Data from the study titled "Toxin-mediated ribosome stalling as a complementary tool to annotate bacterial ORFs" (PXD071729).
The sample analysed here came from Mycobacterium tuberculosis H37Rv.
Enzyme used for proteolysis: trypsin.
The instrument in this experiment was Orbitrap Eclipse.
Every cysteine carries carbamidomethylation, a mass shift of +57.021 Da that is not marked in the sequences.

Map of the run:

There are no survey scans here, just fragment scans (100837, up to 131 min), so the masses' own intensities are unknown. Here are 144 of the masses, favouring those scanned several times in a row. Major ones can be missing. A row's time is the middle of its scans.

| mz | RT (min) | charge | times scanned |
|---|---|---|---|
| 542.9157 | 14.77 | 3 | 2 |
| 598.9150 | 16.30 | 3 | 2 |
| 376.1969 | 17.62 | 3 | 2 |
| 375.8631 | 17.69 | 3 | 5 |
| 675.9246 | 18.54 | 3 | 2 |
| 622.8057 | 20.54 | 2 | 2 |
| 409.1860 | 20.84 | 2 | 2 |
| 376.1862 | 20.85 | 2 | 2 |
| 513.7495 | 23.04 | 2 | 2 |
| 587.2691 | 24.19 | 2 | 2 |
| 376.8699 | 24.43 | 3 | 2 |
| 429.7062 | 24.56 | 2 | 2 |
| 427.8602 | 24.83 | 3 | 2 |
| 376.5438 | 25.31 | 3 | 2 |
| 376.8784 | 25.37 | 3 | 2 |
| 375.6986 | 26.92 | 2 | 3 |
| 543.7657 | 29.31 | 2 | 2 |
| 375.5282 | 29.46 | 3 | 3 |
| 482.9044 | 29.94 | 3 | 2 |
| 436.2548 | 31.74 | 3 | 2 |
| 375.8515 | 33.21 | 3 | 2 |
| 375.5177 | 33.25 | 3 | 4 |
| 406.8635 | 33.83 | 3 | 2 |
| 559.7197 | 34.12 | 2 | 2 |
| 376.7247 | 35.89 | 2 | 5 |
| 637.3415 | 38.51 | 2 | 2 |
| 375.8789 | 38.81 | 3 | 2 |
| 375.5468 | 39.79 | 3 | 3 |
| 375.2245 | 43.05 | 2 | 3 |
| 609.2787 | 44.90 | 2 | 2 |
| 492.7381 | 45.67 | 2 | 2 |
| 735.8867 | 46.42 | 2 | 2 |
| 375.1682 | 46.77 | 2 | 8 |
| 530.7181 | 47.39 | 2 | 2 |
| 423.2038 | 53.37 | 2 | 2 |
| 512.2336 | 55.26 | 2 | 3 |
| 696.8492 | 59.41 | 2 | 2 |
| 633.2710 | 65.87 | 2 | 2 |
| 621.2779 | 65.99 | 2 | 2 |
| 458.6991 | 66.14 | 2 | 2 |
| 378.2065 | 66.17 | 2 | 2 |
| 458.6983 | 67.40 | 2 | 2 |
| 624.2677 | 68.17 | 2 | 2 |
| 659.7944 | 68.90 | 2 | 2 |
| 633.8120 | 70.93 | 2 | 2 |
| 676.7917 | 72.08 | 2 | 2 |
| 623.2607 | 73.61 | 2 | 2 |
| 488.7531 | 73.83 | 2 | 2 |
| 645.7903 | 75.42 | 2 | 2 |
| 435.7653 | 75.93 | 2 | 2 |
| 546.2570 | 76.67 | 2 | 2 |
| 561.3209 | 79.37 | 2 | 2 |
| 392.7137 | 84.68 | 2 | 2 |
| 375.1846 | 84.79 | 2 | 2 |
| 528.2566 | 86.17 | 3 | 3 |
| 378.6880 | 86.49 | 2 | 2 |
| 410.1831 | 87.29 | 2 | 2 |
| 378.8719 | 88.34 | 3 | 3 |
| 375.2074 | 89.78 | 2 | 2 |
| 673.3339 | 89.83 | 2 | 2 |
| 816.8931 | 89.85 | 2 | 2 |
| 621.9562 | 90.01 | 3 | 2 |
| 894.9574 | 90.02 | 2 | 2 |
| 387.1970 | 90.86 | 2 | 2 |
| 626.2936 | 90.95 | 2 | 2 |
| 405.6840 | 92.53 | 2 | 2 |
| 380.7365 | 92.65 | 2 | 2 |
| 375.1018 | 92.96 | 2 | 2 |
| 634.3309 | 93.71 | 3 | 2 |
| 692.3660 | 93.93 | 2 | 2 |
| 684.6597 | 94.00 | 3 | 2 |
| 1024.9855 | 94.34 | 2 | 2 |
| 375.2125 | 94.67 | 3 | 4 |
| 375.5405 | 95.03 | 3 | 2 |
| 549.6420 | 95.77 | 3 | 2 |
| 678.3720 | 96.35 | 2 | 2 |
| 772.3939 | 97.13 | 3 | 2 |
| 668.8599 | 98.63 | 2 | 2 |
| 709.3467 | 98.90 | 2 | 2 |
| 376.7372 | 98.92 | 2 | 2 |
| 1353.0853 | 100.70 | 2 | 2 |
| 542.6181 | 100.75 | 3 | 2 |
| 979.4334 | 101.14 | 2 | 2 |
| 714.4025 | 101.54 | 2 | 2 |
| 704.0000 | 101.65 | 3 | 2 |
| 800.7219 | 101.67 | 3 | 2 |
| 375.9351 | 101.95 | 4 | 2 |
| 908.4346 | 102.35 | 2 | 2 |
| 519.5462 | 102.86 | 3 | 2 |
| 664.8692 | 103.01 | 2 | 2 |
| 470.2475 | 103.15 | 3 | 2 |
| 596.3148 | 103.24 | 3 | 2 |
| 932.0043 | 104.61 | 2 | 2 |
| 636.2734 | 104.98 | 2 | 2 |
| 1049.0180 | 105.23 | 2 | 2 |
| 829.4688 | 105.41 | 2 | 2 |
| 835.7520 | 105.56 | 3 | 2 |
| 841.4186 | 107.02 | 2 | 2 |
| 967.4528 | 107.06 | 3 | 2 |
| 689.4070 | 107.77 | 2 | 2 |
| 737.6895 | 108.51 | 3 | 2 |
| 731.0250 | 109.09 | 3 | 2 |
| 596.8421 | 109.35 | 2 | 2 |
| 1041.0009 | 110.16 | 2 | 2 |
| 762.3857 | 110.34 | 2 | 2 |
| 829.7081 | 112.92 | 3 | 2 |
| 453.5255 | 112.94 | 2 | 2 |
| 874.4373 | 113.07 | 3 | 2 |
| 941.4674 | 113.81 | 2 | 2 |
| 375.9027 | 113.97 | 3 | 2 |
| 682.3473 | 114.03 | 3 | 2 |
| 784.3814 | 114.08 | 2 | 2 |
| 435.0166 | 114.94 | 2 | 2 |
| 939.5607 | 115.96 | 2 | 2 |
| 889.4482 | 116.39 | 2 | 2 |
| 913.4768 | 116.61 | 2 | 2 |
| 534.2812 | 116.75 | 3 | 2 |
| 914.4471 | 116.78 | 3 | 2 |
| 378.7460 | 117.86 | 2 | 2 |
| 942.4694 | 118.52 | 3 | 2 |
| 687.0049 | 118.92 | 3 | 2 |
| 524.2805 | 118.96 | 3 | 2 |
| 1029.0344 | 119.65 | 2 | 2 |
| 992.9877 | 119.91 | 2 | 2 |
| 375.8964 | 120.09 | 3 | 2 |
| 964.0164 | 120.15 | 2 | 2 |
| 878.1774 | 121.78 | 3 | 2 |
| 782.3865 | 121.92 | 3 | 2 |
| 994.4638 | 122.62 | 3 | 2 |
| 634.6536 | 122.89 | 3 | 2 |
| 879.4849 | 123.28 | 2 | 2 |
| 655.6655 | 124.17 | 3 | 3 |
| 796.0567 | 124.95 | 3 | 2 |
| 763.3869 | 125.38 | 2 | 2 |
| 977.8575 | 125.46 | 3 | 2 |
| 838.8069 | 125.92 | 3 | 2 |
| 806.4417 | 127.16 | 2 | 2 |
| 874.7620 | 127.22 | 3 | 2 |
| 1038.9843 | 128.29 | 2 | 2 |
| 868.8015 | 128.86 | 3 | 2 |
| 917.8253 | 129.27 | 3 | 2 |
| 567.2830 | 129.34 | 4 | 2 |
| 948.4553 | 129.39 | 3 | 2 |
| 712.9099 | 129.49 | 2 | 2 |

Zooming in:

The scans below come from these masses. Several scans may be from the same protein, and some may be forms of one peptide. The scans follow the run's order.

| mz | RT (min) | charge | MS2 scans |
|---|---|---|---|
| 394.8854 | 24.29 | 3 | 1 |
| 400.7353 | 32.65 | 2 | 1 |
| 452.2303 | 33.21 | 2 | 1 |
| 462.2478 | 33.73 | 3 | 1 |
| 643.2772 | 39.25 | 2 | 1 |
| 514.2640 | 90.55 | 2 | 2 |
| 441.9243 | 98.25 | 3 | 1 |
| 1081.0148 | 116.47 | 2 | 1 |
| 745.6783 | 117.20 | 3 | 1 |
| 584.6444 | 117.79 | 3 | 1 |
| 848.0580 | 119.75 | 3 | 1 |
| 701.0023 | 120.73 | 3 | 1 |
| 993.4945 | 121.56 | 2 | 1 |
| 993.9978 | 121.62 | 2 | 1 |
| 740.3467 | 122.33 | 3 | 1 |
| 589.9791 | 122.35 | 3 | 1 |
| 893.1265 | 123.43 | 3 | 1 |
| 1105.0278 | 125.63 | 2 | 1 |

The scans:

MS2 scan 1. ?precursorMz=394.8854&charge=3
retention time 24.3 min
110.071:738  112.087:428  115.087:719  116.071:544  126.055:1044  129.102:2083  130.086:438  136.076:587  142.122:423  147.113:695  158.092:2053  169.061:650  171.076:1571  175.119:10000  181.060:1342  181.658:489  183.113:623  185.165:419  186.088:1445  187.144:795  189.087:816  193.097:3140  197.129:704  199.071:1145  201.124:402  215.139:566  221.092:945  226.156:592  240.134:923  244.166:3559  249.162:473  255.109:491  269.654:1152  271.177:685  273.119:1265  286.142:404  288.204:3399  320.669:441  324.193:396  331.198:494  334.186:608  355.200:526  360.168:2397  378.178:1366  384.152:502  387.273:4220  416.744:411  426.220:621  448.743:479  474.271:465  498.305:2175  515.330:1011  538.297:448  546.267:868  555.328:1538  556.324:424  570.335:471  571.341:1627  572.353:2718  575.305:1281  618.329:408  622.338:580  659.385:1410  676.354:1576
Ions assigned:
175.119  y1
288.204  y2
158.092  y1-NH3
271.177  y2-NH3
240.134  b2-H2O
186.088  b3-H2O^2
110.071  H immonium
112.087  R-NH3 immonium
Best match: KEMLHNAALR (40%); alternatively TGKPLM(ox)IHNR (15%)
More than one peptide fits the precursor and some of the fragments.
Further peaks fit a co-eluting peptide: ESGQVIR (2+, m/z 394.72): y3 387.273, y4 515.330, y5 572.353, y6 659.385

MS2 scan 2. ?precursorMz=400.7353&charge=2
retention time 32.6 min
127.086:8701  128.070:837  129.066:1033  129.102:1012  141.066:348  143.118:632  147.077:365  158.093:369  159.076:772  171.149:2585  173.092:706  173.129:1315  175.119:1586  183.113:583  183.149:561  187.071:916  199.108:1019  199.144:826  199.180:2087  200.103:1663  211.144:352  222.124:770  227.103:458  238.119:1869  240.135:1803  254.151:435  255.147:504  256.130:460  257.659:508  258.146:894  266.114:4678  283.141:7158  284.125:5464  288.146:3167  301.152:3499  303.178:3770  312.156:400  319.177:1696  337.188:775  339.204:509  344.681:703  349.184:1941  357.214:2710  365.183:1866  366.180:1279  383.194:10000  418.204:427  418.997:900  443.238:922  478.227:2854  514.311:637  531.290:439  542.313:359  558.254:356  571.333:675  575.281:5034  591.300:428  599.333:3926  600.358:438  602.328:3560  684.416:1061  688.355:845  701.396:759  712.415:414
Ions assigned:
175.119  y1
303.178  y2
418.204  y3
531.290  y4
602.328  y5
701.396  y6
199.144  b2
158.093  y1-NH3
171.149  a2
Best match: VVAIDQR (90%)
From: Epoxide hydrolase B (ephB, I6YC03)

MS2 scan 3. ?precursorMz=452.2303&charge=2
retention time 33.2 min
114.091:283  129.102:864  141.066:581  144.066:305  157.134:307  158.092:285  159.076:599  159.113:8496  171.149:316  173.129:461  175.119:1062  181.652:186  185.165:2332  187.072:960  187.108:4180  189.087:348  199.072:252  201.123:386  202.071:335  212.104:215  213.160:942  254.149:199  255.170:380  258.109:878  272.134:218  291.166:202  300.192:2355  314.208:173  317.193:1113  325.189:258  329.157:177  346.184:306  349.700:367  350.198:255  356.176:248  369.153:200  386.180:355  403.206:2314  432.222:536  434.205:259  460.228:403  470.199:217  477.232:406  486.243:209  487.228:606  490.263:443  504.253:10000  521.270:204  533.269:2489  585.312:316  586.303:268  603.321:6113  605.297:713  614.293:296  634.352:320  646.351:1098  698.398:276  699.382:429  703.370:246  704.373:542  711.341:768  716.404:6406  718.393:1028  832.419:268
Ions assigned:
175.119  y1
317.193  y3
432.222  y4
533.269  y5
646.351  y6
832.419  y8
187.072  b2
258.109  b3
158.092  y1-NH3
699.382  y7-H2O
350.198  y7-H2O^2
159.076  a2
Best match: ADALTDAAR (99%)
From: Uncharacterized metal-dependent hydrolase TatD (tatD, O08343)
Further peaks fit a co-eluting peptide: SVLVTGGNR (2+, m/z 451.76): b2 187.108, b3 300.192, y3 346.184, y4 403.206, y5 504.253, y6 603.321, y7 716.404

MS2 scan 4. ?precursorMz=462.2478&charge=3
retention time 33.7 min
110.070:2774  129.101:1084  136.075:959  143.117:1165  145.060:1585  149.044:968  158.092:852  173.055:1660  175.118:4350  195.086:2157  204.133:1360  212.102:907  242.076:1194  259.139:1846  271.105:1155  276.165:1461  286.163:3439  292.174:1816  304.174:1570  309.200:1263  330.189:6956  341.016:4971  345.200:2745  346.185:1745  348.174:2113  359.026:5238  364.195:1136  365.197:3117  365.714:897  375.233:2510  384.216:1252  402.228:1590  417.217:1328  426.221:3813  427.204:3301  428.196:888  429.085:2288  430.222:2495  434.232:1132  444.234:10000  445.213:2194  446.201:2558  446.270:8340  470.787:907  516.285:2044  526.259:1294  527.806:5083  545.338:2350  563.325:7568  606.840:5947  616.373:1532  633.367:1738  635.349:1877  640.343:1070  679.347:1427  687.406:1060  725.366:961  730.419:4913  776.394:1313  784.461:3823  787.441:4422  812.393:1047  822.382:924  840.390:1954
Ions assigned:
175.118  y1
276.165  y2
375.233  y3
446.270  y4
545.338  y5
616.373  y6
687.406  y7
784.461  y8
470.787  y9^2
527.806  y10^2
563.325  y11^2
606.840  y12^2
635.349  y13^2
173.055  b2
840.390  b9
158.092  y1-NH3
259.139  y2-NH3
242.076  b3-H2O
822.382  b9-H2O
145.060  a2
812.393  a9
Best match: DGSANRPAAVAVTR (99%)
From: Copper transporter MctB (mctB, P9WJ83)

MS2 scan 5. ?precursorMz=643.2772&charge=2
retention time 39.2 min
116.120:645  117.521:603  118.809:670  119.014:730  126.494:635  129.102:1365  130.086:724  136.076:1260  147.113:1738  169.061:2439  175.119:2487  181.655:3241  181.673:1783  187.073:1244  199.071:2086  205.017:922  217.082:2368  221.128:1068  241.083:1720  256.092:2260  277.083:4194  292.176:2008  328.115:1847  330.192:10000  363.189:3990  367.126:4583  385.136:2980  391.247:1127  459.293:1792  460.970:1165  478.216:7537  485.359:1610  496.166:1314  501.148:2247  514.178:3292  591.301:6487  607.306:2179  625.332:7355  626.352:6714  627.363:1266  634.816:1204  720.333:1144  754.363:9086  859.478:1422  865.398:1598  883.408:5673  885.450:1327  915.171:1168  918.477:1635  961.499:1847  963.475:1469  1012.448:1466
Ions assigned:
147.113  y1
363.189  y3
478.216  y4
591.301  y5
754.363  y6
883.408  y7
1012.448  y8
187.073  b2
129.102  y1-H2O
130.086  y1-NH3
865.398  y7-H2O
169.061  b2-H2O
256.092  b3-H2O
385.136  b4-H2O
514.178  b5-H2O
136.076  Y immonium
Best match: EGSEEYLDSEK (99%)
From: Alpha-1,4-glucan:maltose-1-phosphate maltosyltransferase (glgE, P9WQ17)

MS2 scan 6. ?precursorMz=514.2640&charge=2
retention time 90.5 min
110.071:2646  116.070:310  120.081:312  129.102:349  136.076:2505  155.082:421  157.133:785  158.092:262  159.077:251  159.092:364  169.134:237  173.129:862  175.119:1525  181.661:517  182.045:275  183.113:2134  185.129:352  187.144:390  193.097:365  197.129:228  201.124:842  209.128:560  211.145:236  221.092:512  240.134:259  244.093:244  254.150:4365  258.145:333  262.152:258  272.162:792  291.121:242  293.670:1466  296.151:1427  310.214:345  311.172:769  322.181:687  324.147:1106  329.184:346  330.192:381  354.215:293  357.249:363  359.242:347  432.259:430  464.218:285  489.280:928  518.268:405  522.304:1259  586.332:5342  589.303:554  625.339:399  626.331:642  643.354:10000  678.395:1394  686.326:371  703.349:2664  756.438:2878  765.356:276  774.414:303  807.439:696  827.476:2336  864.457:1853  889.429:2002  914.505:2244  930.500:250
Ions assigned:
175.119  y1
359.242  y3
522.304  y4
678.395  y6
807.439  y7
864.457  y8
221.092  b2
158.092  y1-NH3
193.097  a2
136.076  Y immonium
Best match: YGEGVYALR (99%)
From: O-phosphoserine sulfhydrylase (cysM, P9WP53)
Further peaks fit a co-eluting peptide: LSALGPGGLSR (2+, m/z 514.30): b2 201.124, y2 262.152, b3 272.162, y4 432.259, y5 489.280, y6 586.332, y7 643.354, y8 756.438, y9 827.476, y10 914.505

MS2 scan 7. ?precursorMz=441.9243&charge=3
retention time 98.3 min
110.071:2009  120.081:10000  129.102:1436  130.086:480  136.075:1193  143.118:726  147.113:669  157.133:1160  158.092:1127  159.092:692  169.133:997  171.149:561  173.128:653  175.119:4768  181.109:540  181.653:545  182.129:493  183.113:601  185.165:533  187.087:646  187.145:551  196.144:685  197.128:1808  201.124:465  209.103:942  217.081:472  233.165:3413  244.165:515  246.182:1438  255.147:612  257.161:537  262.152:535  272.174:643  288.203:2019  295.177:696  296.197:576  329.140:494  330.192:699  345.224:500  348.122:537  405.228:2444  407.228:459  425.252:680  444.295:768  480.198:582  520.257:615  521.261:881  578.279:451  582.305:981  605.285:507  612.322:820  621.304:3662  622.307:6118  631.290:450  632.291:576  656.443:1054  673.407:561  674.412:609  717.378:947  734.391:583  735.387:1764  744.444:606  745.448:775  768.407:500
Ions assigned:
175.119  y1
612.322  y6
768.407  y8
158.092  y1-NH3
157.133  a2
110.071  H immonium
Best match: AIVVATGVGTAAHR as its M+1 isotope (35%)
From: Probable cation-transporting ATPase I (ctpI, P9WPS5), if the peptide is right

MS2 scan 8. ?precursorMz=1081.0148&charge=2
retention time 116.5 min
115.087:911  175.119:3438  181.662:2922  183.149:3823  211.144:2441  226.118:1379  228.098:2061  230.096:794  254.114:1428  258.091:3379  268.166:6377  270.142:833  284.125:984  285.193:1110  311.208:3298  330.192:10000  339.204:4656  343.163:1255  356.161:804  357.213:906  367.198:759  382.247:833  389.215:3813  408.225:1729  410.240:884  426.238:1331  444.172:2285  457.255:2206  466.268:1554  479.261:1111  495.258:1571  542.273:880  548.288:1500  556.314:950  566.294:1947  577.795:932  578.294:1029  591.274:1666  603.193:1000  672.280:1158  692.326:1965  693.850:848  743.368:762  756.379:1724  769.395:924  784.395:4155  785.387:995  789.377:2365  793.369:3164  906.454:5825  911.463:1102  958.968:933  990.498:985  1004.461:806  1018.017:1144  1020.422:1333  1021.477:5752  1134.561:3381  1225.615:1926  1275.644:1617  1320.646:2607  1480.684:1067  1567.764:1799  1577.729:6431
Ions assigned:
175.119  y1
389.215  y3
591.274  y5
692.326  y6
793.369  y7
906.454  y8
1021.477  y9
1134.561  y10
1320.646  y11
1480.684  y12
1577.729  y13
789.377  y13^2
343.163  b4
1004.461  y9-NH3
228.098  b3-H2O
495.258  b6-H2O
566.294  b7-H2O
226.118  internal GAP
268.166  internal PLG
339.204  internal APLG
444.172  internal PCW
672.280  internal PCWID
Best match: SSAPLGAPCWIDLTTSDVDR (99%)
From: Conserved protein (Rv0911, I6XA34)

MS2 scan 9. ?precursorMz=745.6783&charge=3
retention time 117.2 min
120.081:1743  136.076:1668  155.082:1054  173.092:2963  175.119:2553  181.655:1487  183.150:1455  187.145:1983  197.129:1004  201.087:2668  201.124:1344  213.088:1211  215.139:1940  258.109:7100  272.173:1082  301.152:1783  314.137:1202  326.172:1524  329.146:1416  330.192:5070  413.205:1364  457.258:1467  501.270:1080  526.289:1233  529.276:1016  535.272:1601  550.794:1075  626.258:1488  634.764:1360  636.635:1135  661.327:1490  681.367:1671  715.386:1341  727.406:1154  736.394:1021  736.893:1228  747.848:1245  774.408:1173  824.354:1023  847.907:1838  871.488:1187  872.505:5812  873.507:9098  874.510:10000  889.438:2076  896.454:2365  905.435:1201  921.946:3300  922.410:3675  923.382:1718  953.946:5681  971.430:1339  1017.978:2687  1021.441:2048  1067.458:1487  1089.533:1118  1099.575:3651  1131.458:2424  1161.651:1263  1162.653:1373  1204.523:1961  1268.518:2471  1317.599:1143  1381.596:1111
Ions assigned:
175.119  y1
535.272  y5
824.354  y8
971.430  y9
1131.458  y10
1268.518  y11
634.764  y11^2
1381.596  y12
747.848  y13^2
847.907  y15^2
953.946  y17^2
1017.978  y19^2
201.087  b2
258.109  b3
329.146  b4
1067.458  y10-CH4SO
1204.523  y11-CH4SO
1317.599  y12-CH4SO
921.946  y17-CH4SO^2
173.092  a2
301.152  a4
314.137  internal PDT
413.205  internal PDTV
526.289  internal PDTVI
120.081  F immonium
Best match: AEGAPDTVILHCFSSDAAM(ox)AR (99%)
From: Uncharacterized metal-dependent hydrolase TatD (tatD, O08343)

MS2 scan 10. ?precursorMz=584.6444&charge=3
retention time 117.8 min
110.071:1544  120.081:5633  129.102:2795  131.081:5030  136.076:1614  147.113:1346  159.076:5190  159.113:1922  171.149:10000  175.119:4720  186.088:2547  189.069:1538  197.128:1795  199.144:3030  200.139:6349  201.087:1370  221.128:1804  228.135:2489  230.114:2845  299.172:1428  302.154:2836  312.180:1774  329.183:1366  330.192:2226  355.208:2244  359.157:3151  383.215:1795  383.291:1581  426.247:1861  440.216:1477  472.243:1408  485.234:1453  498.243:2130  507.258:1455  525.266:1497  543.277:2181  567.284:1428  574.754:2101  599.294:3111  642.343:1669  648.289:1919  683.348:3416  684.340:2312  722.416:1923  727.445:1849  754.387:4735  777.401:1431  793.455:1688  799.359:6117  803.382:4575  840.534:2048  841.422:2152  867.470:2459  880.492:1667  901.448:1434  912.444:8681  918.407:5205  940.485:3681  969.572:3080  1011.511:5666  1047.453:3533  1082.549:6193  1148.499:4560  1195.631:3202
Ions assigned:
147.113  y1
355.208  y3
426.247  y4
799.359  y7
912.444  y8
1011.511  y9
1082.549  y10
1195.631  y11
777.401  y15^2
199.144  b2
129.102  y1-H2O
200.139  y2-H2O
171.149  a2
329.183  internal VTGA
359.157  internal TGAE
110.071  H immonium
Best match: VVTGAELAVLDEEAHAK (99%)
From: Probable cation-transporting ATPase I (ctpI, P9WPS5)
Further peaks fit a co-eluting peptide: SAANLFTEDGFTDAHR (3+, m/z 584.61): b2 159.076, y1 175.119, b3 230.114, y2 312.180, y3 383.215, y4 498.243, y5 599.294, y7 803.382, y8 918.407, y9 1047.453, y10 1148.499

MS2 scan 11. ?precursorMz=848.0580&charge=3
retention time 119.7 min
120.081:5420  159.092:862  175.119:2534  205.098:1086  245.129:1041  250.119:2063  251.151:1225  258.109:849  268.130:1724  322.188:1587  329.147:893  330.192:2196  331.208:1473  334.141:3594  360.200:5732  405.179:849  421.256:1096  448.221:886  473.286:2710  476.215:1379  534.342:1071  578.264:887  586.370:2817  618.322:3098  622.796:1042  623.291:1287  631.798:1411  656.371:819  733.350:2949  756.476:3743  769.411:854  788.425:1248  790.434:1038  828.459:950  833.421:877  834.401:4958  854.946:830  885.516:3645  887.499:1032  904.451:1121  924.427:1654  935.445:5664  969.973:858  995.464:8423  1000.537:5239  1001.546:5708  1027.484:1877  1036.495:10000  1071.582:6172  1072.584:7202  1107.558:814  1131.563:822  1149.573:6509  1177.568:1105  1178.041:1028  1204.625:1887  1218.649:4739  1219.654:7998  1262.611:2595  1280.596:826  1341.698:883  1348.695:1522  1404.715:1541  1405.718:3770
Ions assigned:
175.119  y1
656.371  y6
828.459  y8
1204.625  y12
1341.698  y13
769.411  y15^2
854.946  y17^2
969.973  y19^2
1027.484  y20^2
120.081  F immonium
159.092  W immonium
Best match: STGGWDDDGNPVHGTFATAAAELPR (90%)
From: Alpha-1,4-glucan:maltose-1-phosphate maltosyltransferase (glgE, P9WQ17)
Further peaks fit a co-eluting peptide: LHAVLDDCAPSTILTTTDSAEGVR (3+, m/z 848.09): b2 251.151, b3 322.188, y3 331.208, b4 421.256, b5 534.342, y6 618.322, y7 733.350, y8 834.401, b8 924.427, y9 935.445, b9 995.464, y10 1036.495, y11 1149.573, b12 1280.596

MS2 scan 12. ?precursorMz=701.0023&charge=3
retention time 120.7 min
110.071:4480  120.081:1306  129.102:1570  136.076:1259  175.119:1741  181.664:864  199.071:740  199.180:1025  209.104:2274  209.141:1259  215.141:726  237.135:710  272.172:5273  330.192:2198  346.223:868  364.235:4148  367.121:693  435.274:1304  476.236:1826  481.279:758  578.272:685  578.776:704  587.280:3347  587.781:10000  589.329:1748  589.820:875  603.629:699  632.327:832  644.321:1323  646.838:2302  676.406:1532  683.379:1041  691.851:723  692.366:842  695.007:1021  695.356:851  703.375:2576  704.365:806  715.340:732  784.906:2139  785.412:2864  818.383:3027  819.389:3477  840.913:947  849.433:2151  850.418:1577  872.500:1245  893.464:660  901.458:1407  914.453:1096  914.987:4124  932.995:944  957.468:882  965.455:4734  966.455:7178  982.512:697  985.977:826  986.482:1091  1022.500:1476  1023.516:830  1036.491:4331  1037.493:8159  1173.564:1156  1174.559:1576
Ions assigned:
175.119  y1
272.172  y2
481.279  y7^2
589.329  y9^2
646.838  y10^2
703.375  y11^2
784.906  y12^2
849.433  y13^2
957.468  y15^2
985.977  y16^2
840.913  y13-NH3^2
136.076  Y immonium
785.412  y12^2 isotope
986.482  y16^2 isotope
Best match: EGSEEYLDSEKYELRPR as its M+1 isotope (99%)
From: Alpha-1,4-glucan:maltose-1-phosphate maltosyltransferase (glgE, P9WQ17)

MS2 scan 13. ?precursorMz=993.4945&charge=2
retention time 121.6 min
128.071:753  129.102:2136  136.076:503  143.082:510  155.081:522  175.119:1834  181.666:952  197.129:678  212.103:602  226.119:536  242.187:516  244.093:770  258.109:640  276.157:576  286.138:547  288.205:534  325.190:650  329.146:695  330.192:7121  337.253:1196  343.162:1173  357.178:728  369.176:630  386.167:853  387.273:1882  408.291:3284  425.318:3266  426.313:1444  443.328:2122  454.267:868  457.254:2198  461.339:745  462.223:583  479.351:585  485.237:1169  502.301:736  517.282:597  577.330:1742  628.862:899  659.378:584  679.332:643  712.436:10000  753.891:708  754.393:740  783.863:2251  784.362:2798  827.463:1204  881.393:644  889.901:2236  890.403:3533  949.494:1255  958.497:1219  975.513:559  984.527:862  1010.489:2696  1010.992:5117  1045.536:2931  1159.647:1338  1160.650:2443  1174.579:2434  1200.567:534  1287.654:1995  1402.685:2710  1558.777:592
Ions assigned:
175.119  y1
288.205  y2
387.273  y3
502.301  y4
712.436  y6
827.463  y7
958.497  y8
1045.536  y9
1174.579  y10
1287.654  y11
1402.685  y12
1558.777  y14
143.082  b2
357.178  b4
485.237  b6
1010.489  b11-H2O
244.093  internal DAG
286.138  internal AVD
343.162  internal VDAG
Best match: AAVDAGVDLESMDPIDVIR (99%)
From: Epoxide hydrolase B (ephB, I6YC03)

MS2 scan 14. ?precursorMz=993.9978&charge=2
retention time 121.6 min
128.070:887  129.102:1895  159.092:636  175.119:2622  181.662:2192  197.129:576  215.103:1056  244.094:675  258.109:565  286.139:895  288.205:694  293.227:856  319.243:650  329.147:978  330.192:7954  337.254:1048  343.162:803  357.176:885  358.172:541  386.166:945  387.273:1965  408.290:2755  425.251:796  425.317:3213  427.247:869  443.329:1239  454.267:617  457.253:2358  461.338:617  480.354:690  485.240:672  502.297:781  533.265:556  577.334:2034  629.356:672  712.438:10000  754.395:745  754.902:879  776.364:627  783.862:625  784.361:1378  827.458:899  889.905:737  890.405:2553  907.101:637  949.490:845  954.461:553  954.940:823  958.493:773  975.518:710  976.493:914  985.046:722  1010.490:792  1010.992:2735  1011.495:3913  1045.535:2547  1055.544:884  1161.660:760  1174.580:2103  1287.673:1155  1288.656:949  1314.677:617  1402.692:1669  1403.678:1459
Ions assigned:
175.119  y1
288.205  y2
387.273  y3
502.297  y4
712.438  y6
827.458  y7
958.493  y8
1045.535  y9
1174.580  y10
1287.673  y11
1402.692  y12
357.176  b4
485.240  b6
1010.490  b11-H2O
244.094  internal DAG
286.139  internal AVD
343.162  internal VDAG
1011.495  b11-H2O isotope
Best match: AAVDAGVDLESMDPIDVIR as its M+1 isotope (99%)
From: Epoxide hydrolase B (ephB, I6YC03)

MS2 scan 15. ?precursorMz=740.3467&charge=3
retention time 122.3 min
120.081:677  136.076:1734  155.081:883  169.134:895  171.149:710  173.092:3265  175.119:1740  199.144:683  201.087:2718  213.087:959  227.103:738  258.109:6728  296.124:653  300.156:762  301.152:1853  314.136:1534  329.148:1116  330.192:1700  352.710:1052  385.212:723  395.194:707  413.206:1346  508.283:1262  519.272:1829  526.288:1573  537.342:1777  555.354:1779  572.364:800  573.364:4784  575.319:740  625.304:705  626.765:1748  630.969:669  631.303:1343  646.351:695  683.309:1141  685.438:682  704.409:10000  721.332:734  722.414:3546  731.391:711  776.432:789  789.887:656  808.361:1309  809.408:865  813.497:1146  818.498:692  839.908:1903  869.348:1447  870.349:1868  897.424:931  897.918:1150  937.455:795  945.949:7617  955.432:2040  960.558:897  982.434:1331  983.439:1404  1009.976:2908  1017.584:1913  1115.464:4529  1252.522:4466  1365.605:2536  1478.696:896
Relative to scan 9, this peptide measures about 15.99 Da lighter. Recurring here: that scan's b2, b3, b4 and y1. Shifted by that mass: that scan's y5 to 519.272, y8 to 808.361, y9 to 955.432, y10 to 1115.464, y11 to 1252.522.
Ions assigned:
175.119  y1
519.272  y5
721.332  y7
808.361  y8
955.432  y9
1115.464  y10
1252.522  y11
626.765  y11^2
1365.605  y12
683.309  y12^2
1478.696  y13
839.908  y15^2
897.424  y16^2
945.949  y17^2
1009.976  y19^2
201.087  b2
258.109  b3
329.148  b4
173.092  a2
301.152  a4
213.087  internal PD
296.124  internal PDT-H2O
314.136  internal PDT
413.206  internal PDTV
526.288  internal PDTVI
120.081  F immonium
897.918  y16^2 isotope
Best match: AEGAPDTVILHCFSSDAAMAR (99%)
From: Uncharacterized metal-dependent hydrolase TatD (tatD, O08343)

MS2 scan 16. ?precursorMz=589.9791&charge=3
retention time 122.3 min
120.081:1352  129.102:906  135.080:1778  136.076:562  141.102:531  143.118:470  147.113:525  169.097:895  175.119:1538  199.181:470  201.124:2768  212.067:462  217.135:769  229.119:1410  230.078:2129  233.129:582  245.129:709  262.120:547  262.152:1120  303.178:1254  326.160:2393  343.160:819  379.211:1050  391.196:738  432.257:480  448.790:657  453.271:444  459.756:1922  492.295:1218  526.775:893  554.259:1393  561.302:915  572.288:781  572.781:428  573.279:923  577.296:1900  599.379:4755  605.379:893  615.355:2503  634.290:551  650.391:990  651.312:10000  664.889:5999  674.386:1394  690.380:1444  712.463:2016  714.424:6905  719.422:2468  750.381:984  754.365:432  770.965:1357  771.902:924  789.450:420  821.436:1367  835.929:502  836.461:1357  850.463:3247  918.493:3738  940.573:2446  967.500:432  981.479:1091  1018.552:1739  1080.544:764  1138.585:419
Ions assigned:
175.119  y1
262.152  y2
391.196  y3
554.259  y4
651.312  y5
326.160  y5^2
750.381  y6
379.211  b4
492.295  b5
605.379  b6
719.422  b7
850.463  b8
1018.552  b10
634.290  y5-NH3
573.279  y10-H2O^2
143.118  a2
136.076  Y immonium
Best match: AVAHIINMPAVPYESR (99%)
From: Alpha-1,4-glucan:maltose-1-phosphate maltosyltransferase (glgE, P9WQ17)

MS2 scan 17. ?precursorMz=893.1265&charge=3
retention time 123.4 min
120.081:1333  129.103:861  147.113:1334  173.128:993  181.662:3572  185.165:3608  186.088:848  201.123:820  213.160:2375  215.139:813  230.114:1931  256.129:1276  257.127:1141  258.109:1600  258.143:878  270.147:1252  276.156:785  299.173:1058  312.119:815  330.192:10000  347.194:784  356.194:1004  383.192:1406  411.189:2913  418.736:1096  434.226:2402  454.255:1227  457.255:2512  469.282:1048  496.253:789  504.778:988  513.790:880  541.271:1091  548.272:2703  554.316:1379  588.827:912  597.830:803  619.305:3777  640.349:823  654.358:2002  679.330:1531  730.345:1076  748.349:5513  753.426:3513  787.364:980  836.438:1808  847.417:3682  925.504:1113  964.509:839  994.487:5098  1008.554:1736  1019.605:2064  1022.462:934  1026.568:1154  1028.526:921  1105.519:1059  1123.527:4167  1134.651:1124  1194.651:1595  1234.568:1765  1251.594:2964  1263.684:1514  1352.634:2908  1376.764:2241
Ions assigned:
147.113  y1
276.156  y2
347.194  y3
434.226  y4
548.272  y5
619.305  y6
748.349  y7
847.417  y8
994.487  y9
1123.527  y10
1251.594  y11
1352.634  y12
213.160  b2
469.282  b5
654.358  b8
753.426  b9
925.504  b11
1026.568  b12
129.103  y1-H2O
258.143  y2-H2O
730.345  y7-H2O
1105.519  y10-H2O
1234.568  y11-NH3
1008.554  b12-H2O
1194.651  b14-H2O
185.165  a2
173.128  internal VT-CO
186.088  internal GQ
201.123  internal VT
215.139  internal LT
230.114  internal TQ
257.127  internal GQA
258.109  internal QE
356.194  internal VGQA
120.081  F immonium
Best match: IVGQAGGAVTATVSLTQEFVEANSAEK (99%)
From: Copper transporter MctB (mctB, P9WJ83)

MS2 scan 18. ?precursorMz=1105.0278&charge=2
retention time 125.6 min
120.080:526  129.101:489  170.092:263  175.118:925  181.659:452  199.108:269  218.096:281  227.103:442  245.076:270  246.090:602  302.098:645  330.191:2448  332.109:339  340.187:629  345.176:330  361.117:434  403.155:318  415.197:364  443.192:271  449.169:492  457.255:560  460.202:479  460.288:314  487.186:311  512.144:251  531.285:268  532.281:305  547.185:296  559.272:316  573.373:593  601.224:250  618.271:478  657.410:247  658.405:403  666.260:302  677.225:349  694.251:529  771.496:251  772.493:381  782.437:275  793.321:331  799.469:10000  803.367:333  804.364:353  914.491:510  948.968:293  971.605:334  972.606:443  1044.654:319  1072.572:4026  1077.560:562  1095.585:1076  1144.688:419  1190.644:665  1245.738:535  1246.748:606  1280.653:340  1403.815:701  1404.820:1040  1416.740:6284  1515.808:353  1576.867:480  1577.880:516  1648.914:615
Ions assigned:
175.118  y1
460.288  y4
573.373  y5
799.469  y7
914.491  y8
1077.560  y9
1190.644  y10
1416.740  y12
1515.808  y13
246.090  b2
361.117  b3
547.185  b5
694.251  b6
793.321  b7
782.437  y7-NH3
677.225  b6-NH3
218.096  a2
666.260  a6
199.108  internal PE-CO
227.103  internal PE
245.076  internal DE
302.098  internal DEG
340.187  internal PEL
449.169  internal DEGF
120.080  F immonium
Best match: NMDEGFVPELYDPEILTAR (99%)
From: O-phosphoserine sulfhydrylase (cysM, P9WP53)

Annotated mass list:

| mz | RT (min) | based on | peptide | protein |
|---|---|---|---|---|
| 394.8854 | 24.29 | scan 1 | KEMLHNAALR (only a guess) | - |
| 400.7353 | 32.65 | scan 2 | VVAIDQR | ephB |
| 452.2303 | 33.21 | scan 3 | ADALTDAAR | tatD |
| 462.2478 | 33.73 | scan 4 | DGSANRPAAVAVTR | mctB |
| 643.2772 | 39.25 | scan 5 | EGSEEYLDSEK | glgE |
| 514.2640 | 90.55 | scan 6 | YGEGVYALR | cysM |
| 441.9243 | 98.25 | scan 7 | AIVVATGVGTAAHR as its M+1 isotope (only a guess) | ctpI, if the peptide is right |
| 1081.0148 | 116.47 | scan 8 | SSAPLGAPCWIDLTTSDVDR | Conserved protein (I6XA34) |
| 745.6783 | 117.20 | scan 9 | AEGAPDTVILHCFSSDAAM(ox)AR | tatD |
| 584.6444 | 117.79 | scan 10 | VVTGAELAVLDEEAHAK | ctpI |
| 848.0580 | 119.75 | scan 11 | STGGWDDDGNPVHGTFATAAAELPR | glgE |
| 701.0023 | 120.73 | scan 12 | EGSEEYLDSEKYELRPR as its M+1 isotope | glgE |
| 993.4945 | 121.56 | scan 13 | AAVDAGVDLESMDPIDVIR | ephB |
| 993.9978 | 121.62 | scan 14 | AAVDAGVDLESMDPIDVIR as its M+1 isotope | ephB |
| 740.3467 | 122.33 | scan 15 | AEGAPDTVILHCFSSDAAMAR | tatD |
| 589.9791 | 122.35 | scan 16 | AVAHIINMPAVPYESR | glgE |
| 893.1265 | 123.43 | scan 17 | IVGQAGGAVTATVSLTQEFVEANSAEK | mctB |
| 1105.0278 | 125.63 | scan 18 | NMDEGFVPELYDPEILTAR | cysM |

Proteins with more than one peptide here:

- Scans 2, 13 and 14: 2 peptides of Epoxide hydrolase B (ephB, I6YC03). These scans cover residues 57-63 and 204-222 of its 356 residues.
- Scans 3, 9 and 15: 2 peptides of Uncharacterized metal-dependent hydrolase TatD (tatD, O08343). These scans cover residues 68-76 and 148-168 of its 264 residues.
- Scans 4 and 17: 2 peptides of Copper transporter MctB (mctB, P9WJ83). These scans cover residues 105-131 and 248-261 of its 314 residues.
- Scans 5, 11, 12 and 16: 4 peptides of Alpha-1,4-glucan:maltose-1-phosphate maltosyltransferase (glgE, P9WQ17). These scans cover residues 241-265, 547-563 and 679-694 of its 701 residues.
- Scans 6 and 18: 2 peptides of O-phosphoserine sulfhydrylase (cysM, P9WP53). These scans cover residues 212-239 of its 323 residues.